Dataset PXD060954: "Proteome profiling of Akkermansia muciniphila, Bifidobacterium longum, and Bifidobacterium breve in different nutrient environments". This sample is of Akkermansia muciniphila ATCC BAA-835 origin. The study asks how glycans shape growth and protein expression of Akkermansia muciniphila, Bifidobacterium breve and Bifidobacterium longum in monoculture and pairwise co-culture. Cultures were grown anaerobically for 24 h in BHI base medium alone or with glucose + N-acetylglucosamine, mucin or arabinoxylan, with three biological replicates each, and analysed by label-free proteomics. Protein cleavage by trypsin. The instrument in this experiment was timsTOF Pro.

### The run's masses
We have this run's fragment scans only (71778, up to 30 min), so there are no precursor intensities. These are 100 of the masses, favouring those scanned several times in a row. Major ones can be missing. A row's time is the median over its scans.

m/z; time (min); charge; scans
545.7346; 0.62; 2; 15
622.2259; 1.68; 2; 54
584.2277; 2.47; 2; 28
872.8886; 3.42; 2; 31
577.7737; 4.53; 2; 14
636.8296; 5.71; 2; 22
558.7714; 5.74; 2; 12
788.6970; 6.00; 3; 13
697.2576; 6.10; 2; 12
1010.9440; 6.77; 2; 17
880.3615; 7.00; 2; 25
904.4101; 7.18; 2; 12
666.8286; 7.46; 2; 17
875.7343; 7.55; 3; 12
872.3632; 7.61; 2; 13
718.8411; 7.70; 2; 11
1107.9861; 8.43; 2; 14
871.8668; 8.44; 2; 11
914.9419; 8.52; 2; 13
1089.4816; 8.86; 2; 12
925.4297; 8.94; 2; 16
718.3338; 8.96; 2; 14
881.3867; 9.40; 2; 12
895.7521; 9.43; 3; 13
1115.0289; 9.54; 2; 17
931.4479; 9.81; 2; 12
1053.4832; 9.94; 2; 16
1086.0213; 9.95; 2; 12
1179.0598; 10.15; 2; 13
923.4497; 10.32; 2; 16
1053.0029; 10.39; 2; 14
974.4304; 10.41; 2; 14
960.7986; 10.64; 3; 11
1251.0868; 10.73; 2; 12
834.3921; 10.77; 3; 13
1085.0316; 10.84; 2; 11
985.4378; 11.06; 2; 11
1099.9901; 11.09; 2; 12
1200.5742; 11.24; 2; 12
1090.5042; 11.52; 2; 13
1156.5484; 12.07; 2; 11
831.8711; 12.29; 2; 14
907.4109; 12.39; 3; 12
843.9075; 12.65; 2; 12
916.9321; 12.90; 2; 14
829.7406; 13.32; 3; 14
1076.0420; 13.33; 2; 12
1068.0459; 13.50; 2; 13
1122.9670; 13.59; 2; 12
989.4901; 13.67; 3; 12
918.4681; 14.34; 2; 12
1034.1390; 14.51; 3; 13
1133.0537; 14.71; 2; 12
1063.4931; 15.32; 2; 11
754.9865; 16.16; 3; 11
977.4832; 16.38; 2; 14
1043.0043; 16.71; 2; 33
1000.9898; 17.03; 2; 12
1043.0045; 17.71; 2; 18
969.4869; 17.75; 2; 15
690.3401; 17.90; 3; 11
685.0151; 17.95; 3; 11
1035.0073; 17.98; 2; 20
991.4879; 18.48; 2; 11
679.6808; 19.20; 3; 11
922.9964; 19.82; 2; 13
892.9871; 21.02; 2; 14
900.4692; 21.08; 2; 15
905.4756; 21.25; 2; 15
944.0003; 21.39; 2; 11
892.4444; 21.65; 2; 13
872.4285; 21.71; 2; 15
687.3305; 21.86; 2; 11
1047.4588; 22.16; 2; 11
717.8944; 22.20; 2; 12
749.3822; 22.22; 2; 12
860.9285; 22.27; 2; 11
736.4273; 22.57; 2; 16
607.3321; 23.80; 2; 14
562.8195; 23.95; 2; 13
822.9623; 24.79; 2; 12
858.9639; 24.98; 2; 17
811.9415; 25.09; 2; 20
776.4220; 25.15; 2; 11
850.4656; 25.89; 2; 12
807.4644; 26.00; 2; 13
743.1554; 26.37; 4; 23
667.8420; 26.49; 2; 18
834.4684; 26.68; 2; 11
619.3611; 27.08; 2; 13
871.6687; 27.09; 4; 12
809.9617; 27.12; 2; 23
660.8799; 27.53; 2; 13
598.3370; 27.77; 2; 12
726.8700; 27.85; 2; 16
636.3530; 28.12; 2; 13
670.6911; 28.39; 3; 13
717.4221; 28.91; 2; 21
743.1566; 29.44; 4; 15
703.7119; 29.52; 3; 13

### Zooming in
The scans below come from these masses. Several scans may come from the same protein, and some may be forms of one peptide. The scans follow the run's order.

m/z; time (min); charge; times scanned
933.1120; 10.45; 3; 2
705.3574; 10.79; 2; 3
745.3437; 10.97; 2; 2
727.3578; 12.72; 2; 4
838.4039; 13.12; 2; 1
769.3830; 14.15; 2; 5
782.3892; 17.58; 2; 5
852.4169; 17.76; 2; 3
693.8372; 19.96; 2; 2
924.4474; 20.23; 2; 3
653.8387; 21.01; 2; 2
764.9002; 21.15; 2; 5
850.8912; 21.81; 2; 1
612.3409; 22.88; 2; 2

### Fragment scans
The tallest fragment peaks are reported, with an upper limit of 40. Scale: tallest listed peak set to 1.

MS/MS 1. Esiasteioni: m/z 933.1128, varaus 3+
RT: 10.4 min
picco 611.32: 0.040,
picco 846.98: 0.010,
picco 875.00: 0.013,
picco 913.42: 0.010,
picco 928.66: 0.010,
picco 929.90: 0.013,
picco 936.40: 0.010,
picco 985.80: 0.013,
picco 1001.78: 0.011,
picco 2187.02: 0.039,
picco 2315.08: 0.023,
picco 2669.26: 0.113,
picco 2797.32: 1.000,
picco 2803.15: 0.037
Peak identities: no ion series assigned
Proposed sequence: unidentified

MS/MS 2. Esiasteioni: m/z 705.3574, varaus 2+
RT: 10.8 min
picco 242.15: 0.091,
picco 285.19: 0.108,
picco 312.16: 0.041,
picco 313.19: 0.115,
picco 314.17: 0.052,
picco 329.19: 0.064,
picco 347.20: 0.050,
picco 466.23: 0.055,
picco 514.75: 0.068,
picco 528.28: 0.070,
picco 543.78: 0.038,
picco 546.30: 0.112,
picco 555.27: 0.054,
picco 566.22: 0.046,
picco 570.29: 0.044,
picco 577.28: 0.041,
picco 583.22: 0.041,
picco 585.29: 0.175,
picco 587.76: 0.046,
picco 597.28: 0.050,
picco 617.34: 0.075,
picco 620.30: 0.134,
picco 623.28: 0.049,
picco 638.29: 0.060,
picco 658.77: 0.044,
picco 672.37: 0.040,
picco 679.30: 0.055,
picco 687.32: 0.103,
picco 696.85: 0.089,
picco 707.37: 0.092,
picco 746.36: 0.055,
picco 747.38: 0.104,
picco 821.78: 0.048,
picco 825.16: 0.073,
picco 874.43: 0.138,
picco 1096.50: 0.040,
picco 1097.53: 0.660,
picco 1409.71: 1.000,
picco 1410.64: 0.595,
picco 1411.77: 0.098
Peak identities: no ion series assigned
Proposed sequence: none found

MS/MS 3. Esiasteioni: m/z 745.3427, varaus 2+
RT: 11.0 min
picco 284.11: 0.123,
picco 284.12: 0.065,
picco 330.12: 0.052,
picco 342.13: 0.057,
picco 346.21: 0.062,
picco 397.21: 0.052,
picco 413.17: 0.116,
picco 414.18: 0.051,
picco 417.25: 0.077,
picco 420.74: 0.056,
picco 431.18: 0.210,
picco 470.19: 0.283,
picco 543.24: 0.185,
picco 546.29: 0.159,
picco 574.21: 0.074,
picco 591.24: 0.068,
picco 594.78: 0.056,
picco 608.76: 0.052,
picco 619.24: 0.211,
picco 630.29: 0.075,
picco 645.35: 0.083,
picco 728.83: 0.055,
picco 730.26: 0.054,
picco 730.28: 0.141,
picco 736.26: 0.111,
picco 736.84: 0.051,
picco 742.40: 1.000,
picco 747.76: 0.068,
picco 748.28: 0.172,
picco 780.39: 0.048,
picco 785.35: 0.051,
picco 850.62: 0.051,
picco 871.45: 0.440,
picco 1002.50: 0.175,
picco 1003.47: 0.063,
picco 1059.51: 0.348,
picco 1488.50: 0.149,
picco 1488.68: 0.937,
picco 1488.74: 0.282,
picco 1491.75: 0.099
Peak identities:
284.12	b3-18
346.21	y3
397.21	int. PVEA
413.17	b4-18
417.25	y4
431.18	b4
470.19	b5-18
546.29	y5
591.24	a6
594.78	y11^2
619.24	b6
630.29	y12^2
645.35	y6
730.28	b7-18
742.40	y7
748.28	b7
871.45	y8
1002.50	y9
1059.51	y10
Proposed sequence: ETAEGMEPVEAAQK
Confidence: very high, 99%

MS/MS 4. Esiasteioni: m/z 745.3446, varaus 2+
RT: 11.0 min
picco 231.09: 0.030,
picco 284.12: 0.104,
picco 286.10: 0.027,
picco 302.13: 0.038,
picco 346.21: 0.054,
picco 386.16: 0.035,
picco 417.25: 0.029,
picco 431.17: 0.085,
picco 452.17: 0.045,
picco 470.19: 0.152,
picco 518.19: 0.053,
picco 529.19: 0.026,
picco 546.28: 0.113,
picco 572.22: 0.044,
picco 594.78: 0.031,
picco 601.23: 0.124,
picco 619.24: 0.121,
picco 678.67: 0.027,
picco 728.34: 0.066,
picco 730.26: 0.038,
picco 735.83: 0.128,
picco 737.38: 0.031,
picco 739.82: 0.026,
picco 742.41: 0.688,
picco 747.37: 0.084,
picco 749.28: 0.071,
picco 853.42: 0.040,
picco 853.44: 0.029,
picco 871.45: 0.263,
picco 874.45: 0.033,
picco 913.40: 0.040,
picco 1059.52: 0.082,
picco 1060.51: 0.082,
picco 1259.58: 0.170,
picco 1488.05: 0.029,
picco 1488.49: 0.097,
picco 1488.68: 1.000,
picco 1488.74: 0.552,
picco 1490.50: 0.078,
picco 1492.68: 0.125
Same precursor as scan 3 and at about the same time. Shared peaks include that scan's b6, y3, y4, y5, y7, y8, y10 and y11^2.
Peak identities:
284.12	b3-18
302.13	b3
346.21	y3
417.25	y4
431.17	b4
470.19	b5-18
546.28	y5
594.78	y11^2
601.23	b6-18
619.24	b6
730.26	b7-18
742.41	y7
853.44	y8-18
871.45	y8
1059.52	y10
1060.51	y10 13C
1259.58	y12
Proposed sequence: ETAEGMEPVEAAQK
Confidence: very high, 99%

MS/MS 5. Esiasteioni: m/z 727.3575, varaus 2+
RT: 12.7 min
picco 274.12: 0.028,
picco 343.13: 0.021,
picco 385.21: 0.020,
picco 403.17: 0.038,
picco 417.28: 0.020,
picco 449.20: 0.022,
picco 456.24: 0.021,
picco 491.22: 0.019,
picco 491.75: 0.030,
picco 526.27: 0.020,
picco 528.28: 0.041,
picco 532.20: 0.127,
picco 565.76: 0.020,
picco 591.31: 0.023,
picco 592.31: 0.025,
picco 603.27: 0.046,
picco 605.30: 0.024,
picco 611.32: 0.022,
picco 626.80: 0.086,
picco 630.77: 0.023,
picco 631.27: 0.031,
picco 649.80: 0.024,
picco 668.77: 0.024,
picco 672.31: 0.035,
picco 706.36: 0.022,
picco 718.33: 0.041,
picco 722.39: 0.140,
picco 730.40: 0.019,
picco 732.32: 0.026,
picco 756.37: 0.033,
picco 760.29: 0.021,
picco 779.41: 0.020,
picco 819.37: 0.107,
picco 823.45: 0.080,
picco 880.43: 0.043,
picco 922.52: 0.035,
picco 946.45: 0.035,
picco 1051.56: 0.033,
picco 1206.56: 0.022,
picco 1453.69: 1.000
Peak identities:
274.12	b2
403.17	b3
526.27	y9^2
532.20	b4
631.27	b5
722.39	y6
732.32	b6
823.45	y7
922.52	y8
1051.56	y9
Proposed sequence: C[Carbamidomethyl]LEEVTPEHLAR
Confidence: high, 90%

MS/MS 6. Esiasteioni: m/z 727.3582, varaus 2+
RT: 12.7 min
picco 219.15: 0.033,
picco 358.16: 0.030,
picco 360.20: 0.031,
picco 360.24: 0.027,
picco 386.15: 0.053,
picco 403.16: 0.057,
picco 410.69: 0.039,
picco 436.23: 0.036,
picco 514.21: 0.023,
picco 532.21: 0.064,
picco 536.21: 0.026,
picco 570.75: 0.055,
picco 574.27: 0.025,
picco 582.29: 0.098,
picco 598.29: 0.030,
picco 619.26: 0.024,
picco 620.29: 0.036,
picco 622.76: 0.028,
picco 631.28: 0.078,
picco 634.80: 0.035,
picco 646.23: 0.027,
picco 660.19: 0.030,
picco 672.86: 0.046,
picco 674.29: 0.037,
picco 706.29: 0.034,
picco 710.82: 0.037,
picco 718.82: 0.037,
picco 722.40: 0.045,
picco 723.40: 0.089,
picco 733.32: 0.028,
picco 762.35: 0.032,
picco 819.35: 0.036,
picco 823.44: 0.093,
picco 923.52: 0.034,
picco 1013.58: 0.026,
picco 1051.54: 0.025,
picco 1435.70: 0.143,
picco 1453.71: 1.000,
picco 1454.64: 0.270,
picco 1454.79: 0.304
The same precursor as scan 5 and at about the same time. The peaks in common include scan 5's b3, b4, b5, y6, y7 and y9.
Peak identities:
403.16	b3
532.21	b4
582.29	y10-17^2
631.28	b5
722.40	y6
823.44	y7
1051.54	y9
1453.71	parent
Proposed sequence: C[Carbamidomethyl]LEEVTPEHLAR
Confidence: high, 90%

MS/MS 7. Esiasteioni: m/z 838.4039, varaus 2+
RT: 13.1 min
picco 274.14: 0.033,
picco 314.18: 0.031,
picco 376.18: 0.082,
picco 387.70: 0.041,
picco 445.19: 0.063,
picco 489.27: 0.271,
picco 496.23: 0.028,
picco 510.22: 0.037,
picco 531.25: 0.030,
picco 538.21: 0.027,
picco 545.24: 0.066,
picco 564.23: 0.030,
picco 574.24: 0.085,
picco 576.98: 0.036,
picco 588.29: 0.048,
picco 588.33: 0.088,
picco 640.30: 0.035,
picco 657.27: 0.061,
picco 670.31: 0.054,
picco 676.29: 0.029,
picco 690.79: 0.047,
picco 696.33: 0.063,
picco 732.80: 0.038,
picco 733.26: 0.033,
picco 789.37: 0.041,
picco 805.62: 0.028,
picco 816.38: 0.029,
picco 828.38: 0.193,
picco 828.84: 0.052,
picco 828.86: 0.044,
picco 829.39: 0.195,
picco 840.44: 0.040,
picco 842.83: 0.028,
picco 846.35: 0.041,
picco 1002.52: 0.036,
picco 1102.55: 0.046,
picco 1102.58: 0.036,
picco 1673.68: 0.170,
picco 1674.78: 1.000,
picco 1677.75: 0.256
Peak identities:
376.18	y3
445.19	b4
489.27	y4
574.24	b5
588.33	y5
657.27	b6-18
846.35	b8
1102.58	y10
Proposed sequence: VTDEETGNELVIDNK
Confidence: high, 90%

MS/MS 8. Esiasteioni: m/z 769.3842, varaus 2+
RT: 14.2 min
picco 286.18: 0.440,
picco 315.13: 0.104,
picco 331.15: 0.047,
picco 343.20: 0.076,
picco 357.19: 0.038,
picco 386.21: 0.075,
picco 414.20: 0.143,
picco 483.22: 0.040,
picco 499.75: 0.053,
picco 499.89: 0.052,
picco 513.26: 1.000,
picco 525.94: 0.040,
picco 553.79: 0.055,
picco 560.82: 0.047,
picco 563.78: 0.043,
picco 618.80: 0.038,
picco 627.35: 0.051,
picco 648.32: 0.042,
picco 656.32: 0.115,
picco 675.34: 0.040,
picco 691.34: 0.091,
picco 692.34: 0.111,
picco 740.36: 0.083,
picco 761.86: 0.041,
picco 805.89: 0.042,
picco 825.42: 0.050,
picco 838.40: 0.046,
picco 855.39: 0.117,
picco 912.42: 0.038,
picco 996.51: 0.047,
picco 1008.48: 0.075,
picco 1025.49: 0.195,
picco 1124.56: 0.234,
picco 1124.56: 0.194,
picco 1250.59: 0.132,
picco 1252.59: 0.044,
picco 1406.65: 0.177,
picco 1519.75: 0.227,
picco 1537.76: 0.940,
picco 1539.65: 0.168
Peak identities: no ion series assigned
Proposed sequence: unidentified

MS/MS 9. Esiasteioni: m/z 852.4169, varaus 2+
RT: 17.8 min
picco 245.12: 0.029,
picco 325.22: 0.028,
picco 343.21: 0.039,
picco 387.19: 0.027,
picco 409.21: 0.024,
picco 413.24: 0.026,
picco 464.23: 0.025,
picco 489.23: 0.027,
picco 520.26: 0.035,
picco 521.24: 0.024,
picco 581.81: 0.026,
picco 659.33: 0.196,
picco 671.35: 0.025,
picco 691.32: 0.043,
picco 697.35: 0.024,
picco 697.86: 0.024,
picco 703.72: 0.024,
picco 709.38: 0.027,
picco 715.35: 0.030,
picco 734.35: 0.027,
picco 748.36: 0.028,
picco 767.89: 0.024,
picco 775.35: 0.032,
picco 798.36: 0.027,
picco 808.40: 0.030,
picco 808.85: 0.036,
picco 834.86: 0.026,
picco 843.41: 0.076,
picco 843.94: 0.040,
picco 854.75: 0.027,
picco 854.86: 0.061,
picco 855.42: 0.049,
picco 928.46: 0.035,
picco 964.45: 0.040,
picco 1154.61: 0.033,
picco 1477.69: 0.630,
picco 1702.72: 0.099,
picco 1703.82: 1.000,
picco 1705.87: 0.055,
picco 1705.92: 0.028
Peak identities: no ion series assigned
Proposed sequence: unknown

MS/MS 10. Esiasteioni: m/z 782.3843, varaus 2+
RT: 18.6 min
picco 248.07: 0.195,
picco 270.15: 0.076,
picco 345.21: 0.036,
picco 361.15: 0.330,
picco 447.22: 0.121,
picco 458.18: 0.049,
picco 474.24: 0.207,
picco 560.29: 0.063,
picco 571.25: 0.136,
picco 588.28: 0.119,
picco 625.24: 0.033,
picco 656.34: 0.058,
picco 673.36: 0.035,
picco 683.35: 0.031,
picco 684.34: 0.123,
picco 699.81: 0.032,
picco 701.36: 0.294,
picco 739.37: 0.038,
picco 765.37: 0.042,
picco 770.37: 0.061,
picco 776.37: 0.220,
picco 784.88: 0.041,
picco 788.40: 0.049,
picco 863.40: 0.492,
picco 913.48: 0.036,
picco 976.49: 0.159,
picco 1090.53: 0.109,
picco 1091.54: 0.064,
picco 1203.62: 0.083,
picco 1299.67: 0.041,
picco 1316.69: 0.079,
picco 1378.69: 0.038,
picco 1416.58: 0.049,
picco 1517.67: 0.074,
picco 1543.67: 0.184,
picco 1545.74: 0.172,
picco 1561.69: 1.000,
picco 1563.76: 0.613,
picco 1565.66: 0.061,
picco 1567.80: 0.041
Peak identities:
248.07	b2
361.15	b3
447.22	y4
474.24	b4
571.25	b5-17
588.28	b5
673.36	a6
683.35	b6-18
684.34	b6-17
701.36	b6
776.37	y7
788.40	b7
863.40	y8
976.49	y9
1090.53	y10
1203.62	y11
1299.67	y12-17
1316.69	y12
1563.76	parent
Proposed sequence: SC[Carbamidomethyl]ILNLSSELNEGK
Confidence: very high, 99%

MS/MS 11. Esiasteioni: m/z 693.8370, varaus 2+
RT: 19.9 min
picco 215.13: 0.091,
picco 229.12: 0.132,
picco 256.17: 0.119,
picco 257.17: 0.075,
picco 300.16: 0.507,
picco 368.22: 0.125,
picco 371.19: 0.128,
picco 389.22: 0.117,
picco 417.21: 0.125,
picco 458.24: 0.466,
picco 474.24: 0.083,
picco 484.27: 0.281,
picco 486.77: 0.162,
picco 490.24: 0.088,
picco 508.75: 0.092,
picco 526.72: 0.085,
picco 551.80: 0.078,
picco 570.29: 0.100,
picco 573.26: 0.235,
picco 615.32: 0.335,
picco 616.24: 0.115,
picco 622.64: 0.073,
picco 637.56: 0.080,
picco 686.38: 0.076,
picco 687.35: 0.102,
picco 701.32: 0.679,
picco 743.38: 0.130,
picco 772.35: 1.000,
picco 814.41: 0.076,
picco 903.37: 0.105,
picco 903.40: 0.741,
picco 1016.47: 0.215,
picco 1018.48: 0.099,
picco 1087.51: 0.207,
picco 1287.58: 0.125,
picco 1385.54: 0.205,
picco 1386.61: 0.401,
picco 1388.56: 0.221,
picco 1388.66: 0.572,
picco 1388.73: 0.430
Peak identities:
229.12	b2
300.16	b3
371.19	b4
458.24	y4
484.27	b5
508.75	y10^2
573.26	y5
615.32	b6
701.32	y7
743.38	b8
772.35	y8
814.41	b9
903.40	y9
1016.47	y10
1087.51	y11
Proposed sequence: DLAALMAGADPDAR
Confidence: very high, 99%

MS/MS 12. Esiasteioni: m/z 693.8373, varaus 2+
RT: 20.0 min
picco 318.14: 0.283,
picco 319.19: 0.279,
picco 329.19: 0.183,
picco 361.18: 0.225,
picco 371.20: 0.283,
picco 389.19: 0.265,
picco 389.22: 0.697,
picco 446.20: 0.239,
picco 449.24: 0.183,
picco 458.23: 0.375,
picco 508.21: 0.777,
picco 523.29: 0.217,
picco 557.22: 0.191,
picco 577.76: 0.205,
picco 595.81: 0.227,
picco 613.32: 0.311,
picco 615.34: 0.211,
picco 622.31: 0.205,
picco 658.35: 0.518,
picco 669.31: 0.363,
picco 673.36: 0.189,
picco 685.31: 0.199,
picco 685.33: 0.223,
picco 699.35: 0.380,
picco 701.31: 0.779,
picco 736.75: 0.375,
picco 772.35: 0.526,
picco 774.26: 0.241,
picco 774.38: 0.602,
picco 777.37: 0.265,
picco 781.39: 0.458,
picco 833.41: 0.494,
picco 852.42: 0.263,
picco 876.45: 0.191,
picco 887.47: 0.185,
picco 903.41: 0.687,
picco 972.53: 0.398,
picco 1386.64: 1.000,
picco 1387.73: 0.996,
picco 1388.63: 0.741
The same precursor as scan 11 and at about the same time. Recurring here: scan 11's b4, y4, y7, y8 and y9.
Peak identities:
361.18	y3
371.20	b4
458.23	y4
685.33	parent-17^2
701.31	y7
772.35	y8
903.41	y9
Proposed sequence: DLAALMAGADPDAR
Confidence: high, 90%

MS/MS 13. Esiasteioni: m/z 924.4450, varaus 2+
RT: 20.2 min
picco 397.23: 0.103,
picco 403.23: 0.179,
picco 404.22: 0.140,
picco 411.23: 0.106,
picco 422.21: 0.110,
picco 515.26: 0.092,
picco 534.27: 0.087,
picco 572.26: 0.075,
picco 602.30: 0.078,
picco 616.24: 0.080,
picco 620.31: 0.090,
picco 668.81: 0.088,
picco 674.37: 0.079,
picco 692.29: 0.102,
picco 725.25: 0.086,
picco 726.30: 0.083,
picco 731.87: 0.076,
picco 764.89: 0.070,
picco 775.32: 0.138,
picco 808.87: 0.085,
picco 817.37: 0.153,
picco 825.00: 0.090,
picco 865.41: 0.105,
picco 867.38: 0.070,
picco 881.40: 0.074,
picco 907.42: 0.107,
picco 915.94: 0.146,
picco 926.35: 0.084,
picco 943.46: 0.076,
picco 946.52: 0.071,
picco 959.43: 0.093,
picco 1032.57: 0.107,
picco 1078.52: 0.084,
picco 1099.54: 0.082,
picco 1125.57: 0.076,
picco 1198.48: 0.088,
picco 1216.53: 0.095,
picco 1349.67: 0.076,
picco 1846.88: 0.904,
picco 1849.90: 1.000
Peak identities:
403.23	y3
515.26	b5-18
602.30	b6-18
620.31	b6
731.87	y12^2
915.94	parent-17^2
1099.54	y9
Proposed sequence: ATVNFSEEDLPEIVER
Confidence: high, 90%

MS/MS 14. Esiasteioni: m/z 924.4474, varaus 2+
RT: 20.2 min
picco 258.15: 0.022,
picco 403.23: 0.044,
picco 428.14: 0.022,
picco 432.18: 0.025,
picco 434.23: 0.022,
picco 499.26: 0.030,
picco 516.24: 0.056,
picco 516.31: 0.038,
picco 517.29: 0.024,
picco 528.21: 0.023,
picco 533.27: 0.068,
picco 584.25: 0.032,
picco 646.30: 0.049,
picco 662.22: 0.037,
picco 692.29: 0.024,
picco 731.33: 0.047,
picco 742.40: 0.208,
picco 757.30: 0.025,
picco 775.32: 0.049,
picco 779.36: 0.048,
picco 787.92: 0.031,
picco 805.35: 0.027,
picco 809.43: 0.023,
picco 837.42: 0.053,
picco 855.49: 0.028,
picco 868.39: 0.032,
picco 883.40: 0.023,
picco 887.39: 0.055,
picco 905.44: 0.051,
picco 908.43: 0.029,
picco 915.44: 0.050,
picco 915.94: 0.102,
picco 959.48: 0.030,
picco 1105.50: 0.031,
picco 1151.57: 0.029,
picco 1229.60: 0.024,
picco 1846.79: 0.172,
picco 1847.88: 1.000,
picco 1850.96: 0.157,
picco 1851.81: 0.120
Peak identities:
403.23	y3
516.24	b5-17
516.31	y4
533.27	b5
731.33	b7-18
742.40	y6
855.49	y7
915.44	parent-18^2
915.94	parent-17^2
1847.88	parent
Proposed sequence: ATVNFSEEDLPEIVER
Confidence: high, 90%

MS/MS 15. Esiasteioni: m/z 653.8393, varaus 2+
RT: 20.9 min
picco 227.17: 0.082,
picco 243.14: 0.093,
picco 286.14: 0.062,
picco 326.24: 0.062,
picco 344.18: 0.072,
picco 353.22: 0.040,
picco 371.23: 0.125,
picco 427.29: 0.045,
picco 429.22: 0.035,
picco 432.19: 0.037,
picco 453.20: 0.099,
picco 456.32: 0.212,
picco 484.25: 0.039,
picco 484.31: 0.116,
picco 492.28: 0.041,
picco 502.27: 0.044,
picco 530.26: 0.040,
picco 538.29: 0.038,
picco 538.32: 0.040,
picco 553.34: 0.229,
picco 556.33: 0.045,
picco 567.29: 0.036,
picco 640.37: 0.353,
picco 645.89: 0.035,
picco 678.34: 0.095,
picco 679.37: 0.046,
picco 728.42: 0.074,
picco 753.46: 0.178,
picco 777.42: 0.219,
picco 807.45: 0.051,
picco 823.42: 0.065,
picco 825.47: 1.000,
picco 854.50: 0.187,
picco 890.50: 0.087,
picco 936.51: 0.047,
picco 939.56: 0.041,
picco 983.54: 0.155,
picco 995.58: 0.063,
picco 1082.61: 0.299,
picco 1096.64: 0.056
Peak identities:
286.14	b3
502.27	y9-18^2
530.26	b5
567.29	y10-17^2
777.42	y7
890.50	y8
Proposed sequence: GVEMLVETGLMK
Confidence: high, 90%

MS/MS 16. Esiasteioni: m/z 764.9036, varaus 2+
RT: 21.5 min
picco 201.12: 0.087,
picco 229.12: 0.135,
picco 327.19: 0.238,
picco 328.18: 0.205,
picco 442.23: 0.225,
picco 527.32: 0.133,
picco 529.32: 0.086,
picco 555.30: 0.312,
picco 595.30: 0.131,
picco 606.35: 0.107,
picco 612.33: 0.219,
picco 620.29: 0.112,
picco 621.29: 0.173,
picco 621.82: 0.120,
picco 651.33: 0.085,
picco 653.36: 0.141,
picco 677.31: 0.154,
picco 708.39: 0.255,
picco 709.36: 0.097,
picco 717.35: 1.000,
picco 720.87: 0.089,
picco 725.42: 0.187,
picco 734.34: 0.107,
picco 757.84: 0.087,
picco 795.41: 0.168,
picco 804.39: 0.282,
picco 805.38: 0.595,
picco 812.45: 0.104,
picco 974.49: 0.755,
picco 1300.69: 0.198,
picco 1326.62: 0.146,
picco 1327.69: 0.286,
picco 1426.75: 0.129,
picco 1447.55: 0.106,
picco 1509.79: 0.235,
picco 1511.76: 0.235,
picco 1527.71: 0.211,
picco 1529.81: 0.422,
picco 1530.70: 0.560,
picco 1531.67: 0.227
Peak identities:
201.12	a2
229.12	b2
328.18	b3
442.23	b4
527.32	a5
555.30	b5
595.30	b6-17
612.33	b6
708.39	b7-17
717.35	y7
725.42	b7
795.41	b8-17
804.39	y8
812.45	b8
974.49	y10
1300.69	y13
Proposed sequence: DLVNLGLSPGPDFGK
Confidence: very high, 99%

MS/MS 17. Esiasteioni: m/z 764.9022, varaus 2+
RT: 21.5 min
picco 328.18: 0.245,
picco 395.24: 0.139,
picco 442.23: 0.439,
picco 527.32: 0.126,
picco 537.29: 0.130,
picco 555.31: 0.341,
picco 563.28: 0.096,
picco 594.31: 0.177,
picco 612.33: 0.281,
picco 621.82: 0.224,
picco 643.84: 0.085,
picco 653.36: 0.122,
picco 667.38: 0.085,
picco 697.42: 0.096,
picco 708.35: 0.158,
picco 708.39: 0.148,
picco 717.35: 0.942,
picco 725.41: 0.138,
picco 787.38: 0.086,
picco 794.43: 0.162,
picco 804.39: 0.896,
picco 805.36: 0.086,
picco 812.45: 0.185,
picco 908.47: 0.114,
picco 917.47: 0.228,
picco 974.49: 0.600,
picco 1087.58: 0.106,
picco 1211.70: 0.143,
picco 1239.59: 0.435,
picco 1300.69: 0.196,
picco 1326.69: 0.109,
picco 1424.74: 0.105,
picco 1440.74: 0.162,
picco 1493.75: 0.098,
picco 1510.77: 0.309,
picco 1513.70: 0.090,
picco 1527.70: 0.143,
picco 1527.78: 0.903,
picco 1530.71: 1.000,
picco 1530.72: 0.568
Same precursor as scan 16 and at about the same time. Shared peaks include scan 16's b5, b6, b7, b8, y7, y8, y10 and y13.
Peak identities:
328.18	b3
442.23	b4
527.32	a5
555.31	b5
563.28	y5
612.33	b6
697.42	a7
708.39	b7-17
717.35	y7
725.41	b7
804.39	y8
812.45	b8
917.47	y9
974.49	y10
1087.58	y11
1300.69	y13
Proposed sequence: DLVNLGLSPGPDFGK
Confidence: very high, 99%

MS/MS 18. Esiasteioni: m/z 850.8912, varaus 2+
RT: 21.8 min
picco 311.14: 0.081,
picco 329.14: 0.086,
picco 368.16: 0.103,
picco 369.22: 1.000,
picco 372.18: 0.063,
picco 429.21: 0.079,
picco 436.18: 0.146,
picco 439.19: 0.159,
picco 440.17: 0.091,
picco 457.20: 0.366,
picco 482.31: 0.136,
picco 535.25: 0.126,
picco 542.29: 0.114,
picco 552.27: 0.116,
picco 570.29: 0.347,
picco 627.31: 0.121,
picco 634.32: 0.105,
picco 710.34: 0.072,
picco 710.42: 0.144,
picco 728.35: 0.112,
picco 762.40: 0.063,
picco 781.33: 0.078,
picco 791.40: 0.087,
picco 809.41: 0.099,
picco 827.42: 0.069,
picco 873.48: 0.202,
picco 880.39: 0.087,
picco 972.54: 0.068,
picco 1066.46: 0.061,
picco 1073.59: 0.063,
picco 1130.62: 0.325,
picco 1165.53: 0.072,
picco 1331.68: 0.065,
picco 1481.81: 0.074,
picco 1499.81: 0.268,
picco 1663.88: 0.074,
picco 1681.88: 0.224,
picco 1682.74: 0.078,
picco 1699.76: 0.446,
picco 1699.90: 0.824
Peak identities:
436.18	b4
535.25	b5
634.32	b6
781.33	y6
1066.46	y9
1165.53	y10
1699.76	parent
Proposed sequence: YSNAVVDAVC[Carbamidomethyl]SMVER isolated at M+1
Confidence: high, 90%

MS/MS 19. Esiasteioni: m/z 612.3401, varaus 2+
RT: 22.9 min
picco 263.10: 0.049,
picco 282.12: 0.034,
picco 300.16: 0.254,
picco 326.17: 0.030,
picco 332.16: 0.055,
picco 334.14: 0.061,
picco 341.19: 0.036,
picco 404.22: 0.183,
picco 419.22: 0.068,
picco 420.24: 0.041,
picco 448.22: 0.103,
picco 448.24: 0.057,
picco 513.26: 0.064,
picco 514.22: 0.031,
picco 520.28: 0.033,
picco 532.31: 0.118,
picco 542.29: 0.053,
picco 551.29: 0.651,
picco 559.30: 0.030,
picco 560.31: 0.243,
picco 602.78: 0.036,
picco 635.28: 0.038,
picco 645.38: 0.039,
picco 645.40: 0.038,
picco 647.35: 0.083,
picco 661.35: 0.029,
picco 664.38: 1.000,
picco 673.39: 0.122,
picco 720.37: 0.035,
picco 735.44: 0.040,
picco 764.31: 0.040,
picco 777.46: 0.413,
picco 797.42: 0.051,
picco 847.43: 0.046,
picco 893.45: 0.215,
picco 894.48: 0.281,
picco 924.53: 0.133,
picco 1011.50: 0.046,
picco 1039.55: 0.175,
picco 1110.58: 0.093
Peak identities:
263.10	int. DF
300.16	b3
334.14	int. ADF
404.22	y3
520.28	y8^2
532.31	a5
542.29	b5-18
551.29	y4
560.31	b5
647.35	y5-17
664.38	y5
673.39	b6
777.46	y6
924.53	y7
1039.55	y8
1110.58	y9
Proposed sequence: LADFILFTQR
Confidence: very high, 99%

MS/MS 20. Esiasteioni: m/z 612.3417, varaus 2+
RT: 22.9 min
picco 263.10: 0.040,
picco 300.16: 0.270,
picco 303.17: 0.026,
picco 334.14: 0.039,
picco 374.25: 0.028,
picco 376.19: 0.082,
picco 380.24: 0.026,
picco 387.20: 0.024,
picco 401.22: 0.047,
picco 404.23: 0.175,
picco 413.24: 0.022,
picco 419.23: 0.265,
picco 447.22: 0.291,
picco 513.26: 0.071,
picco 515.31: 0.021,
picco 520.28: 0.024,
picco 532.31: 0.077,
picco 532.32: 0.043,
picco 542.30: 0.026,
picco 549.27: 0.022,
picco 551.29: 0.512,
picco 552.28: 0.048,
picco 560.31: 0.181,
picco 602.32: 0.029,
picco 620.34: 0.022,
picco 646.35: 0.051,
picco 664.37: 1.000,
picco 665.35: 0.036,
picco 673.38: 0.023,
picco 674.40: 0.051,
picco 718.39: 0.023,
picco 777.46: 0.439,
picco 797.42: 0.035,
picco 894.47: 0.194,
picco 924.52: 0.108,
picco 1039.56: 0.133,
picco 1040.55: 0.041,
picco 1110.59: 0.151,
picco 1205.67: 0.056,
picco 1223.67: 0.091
Same precursor as scan 19 and at about the same time. Recurring here: scan 19's y3, y4, y5, y6, y7, y8, y8^2 and y9.
Peak identities:
263.10	int. DF
300.16	b3
334.14	int. ADF
376.19	int. DFI
387.20	y3-17
404.23	y3
419.23	a4
447.22	b4
520.28	y8^2
532.31	a5
542.30	b5-18
551.29	y4
560.31	b5
664.37	y5
673.38	b6
777.46	y6
924.52	y7
1039.56	y8
1110.59	y9
Proposed sequence: LADFILFTQR
Confidence: very high, 99%

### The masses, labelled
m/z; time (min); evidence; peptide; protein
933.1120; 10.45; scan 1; unassigned; -
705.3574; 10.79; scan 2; unassigned; -
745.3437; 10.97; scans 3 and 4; ETAEGMEPVEAAQK; Peptidase U32 (B2URM8)
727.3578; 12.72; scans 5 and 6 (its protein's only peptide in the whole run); C[Carbamidomethyl]LEEVTPEHLAR; Squalene cyclase C-terminal domain-containing protein (B2UPZ7) (rests on one peptide)
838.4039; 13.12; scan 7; VTDEETGNELVIDNK; Peptidase U32 (B2URM8)
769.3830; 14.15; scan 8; unassigned; -
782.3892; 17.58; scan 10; SC[Carbamidomethyl]ILNLSSELNEGK; Transcriptional regulator, MarR family (B2UM75)
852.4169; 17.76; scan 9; unassigned; -
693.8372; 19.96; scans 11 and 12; DLAALMAGADPDAR; Transcriptional regulator, MarR family (B2UM75)
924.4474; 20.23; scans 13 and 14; ATVNFSEEDLPEIVER; Peptidase U32 (B2URM8)
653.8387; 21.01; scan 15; GVEMLVETGLMK; Polynucleotide adenylyltransferase/metal dependent phosphohydrolase (B2UM12)
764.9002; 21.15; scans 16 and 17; DLVNLGLSPGPDFGK; Polynucleotide adenylyltransferase/metal dependent phosphohydrolase (B2UM12)
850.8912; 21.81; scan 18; YSNAVVDAVC[Carbamidomethyl]SMVER isolated at M+1; Polynucleotide adenylyltransferase/metal dependent phosphohydrolase (B2UM12)
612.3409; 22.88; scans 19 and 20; LADFILFTQR; Transcriptional regulator, MarR family (B2UM75)

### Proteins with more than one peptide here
- Scans 3, 4, 7, 13 and 14: 3 peptides of Peptidase U32 (Amuc_1288, B2URM8). These scans cover residues 43-58, 214-228 and 381-394 of its 423 residues.
- Scans 10, 11, 12, 19 and 20: 3 peptides of Transcriptional regulator, MarR family (Amuc_1701, B2UM75). These scans cover residues 11-34 and 115-128 of its 144 residues.
- Scans 15, 16, 17 and 18: 3 peptides of Polynucleotide adenylyltransferase/metal dependent phosphohydrolase (Amuc_1636, B2UM12). These scans cover residues 220-231, 322-336 and 406-420 of its 464 residues.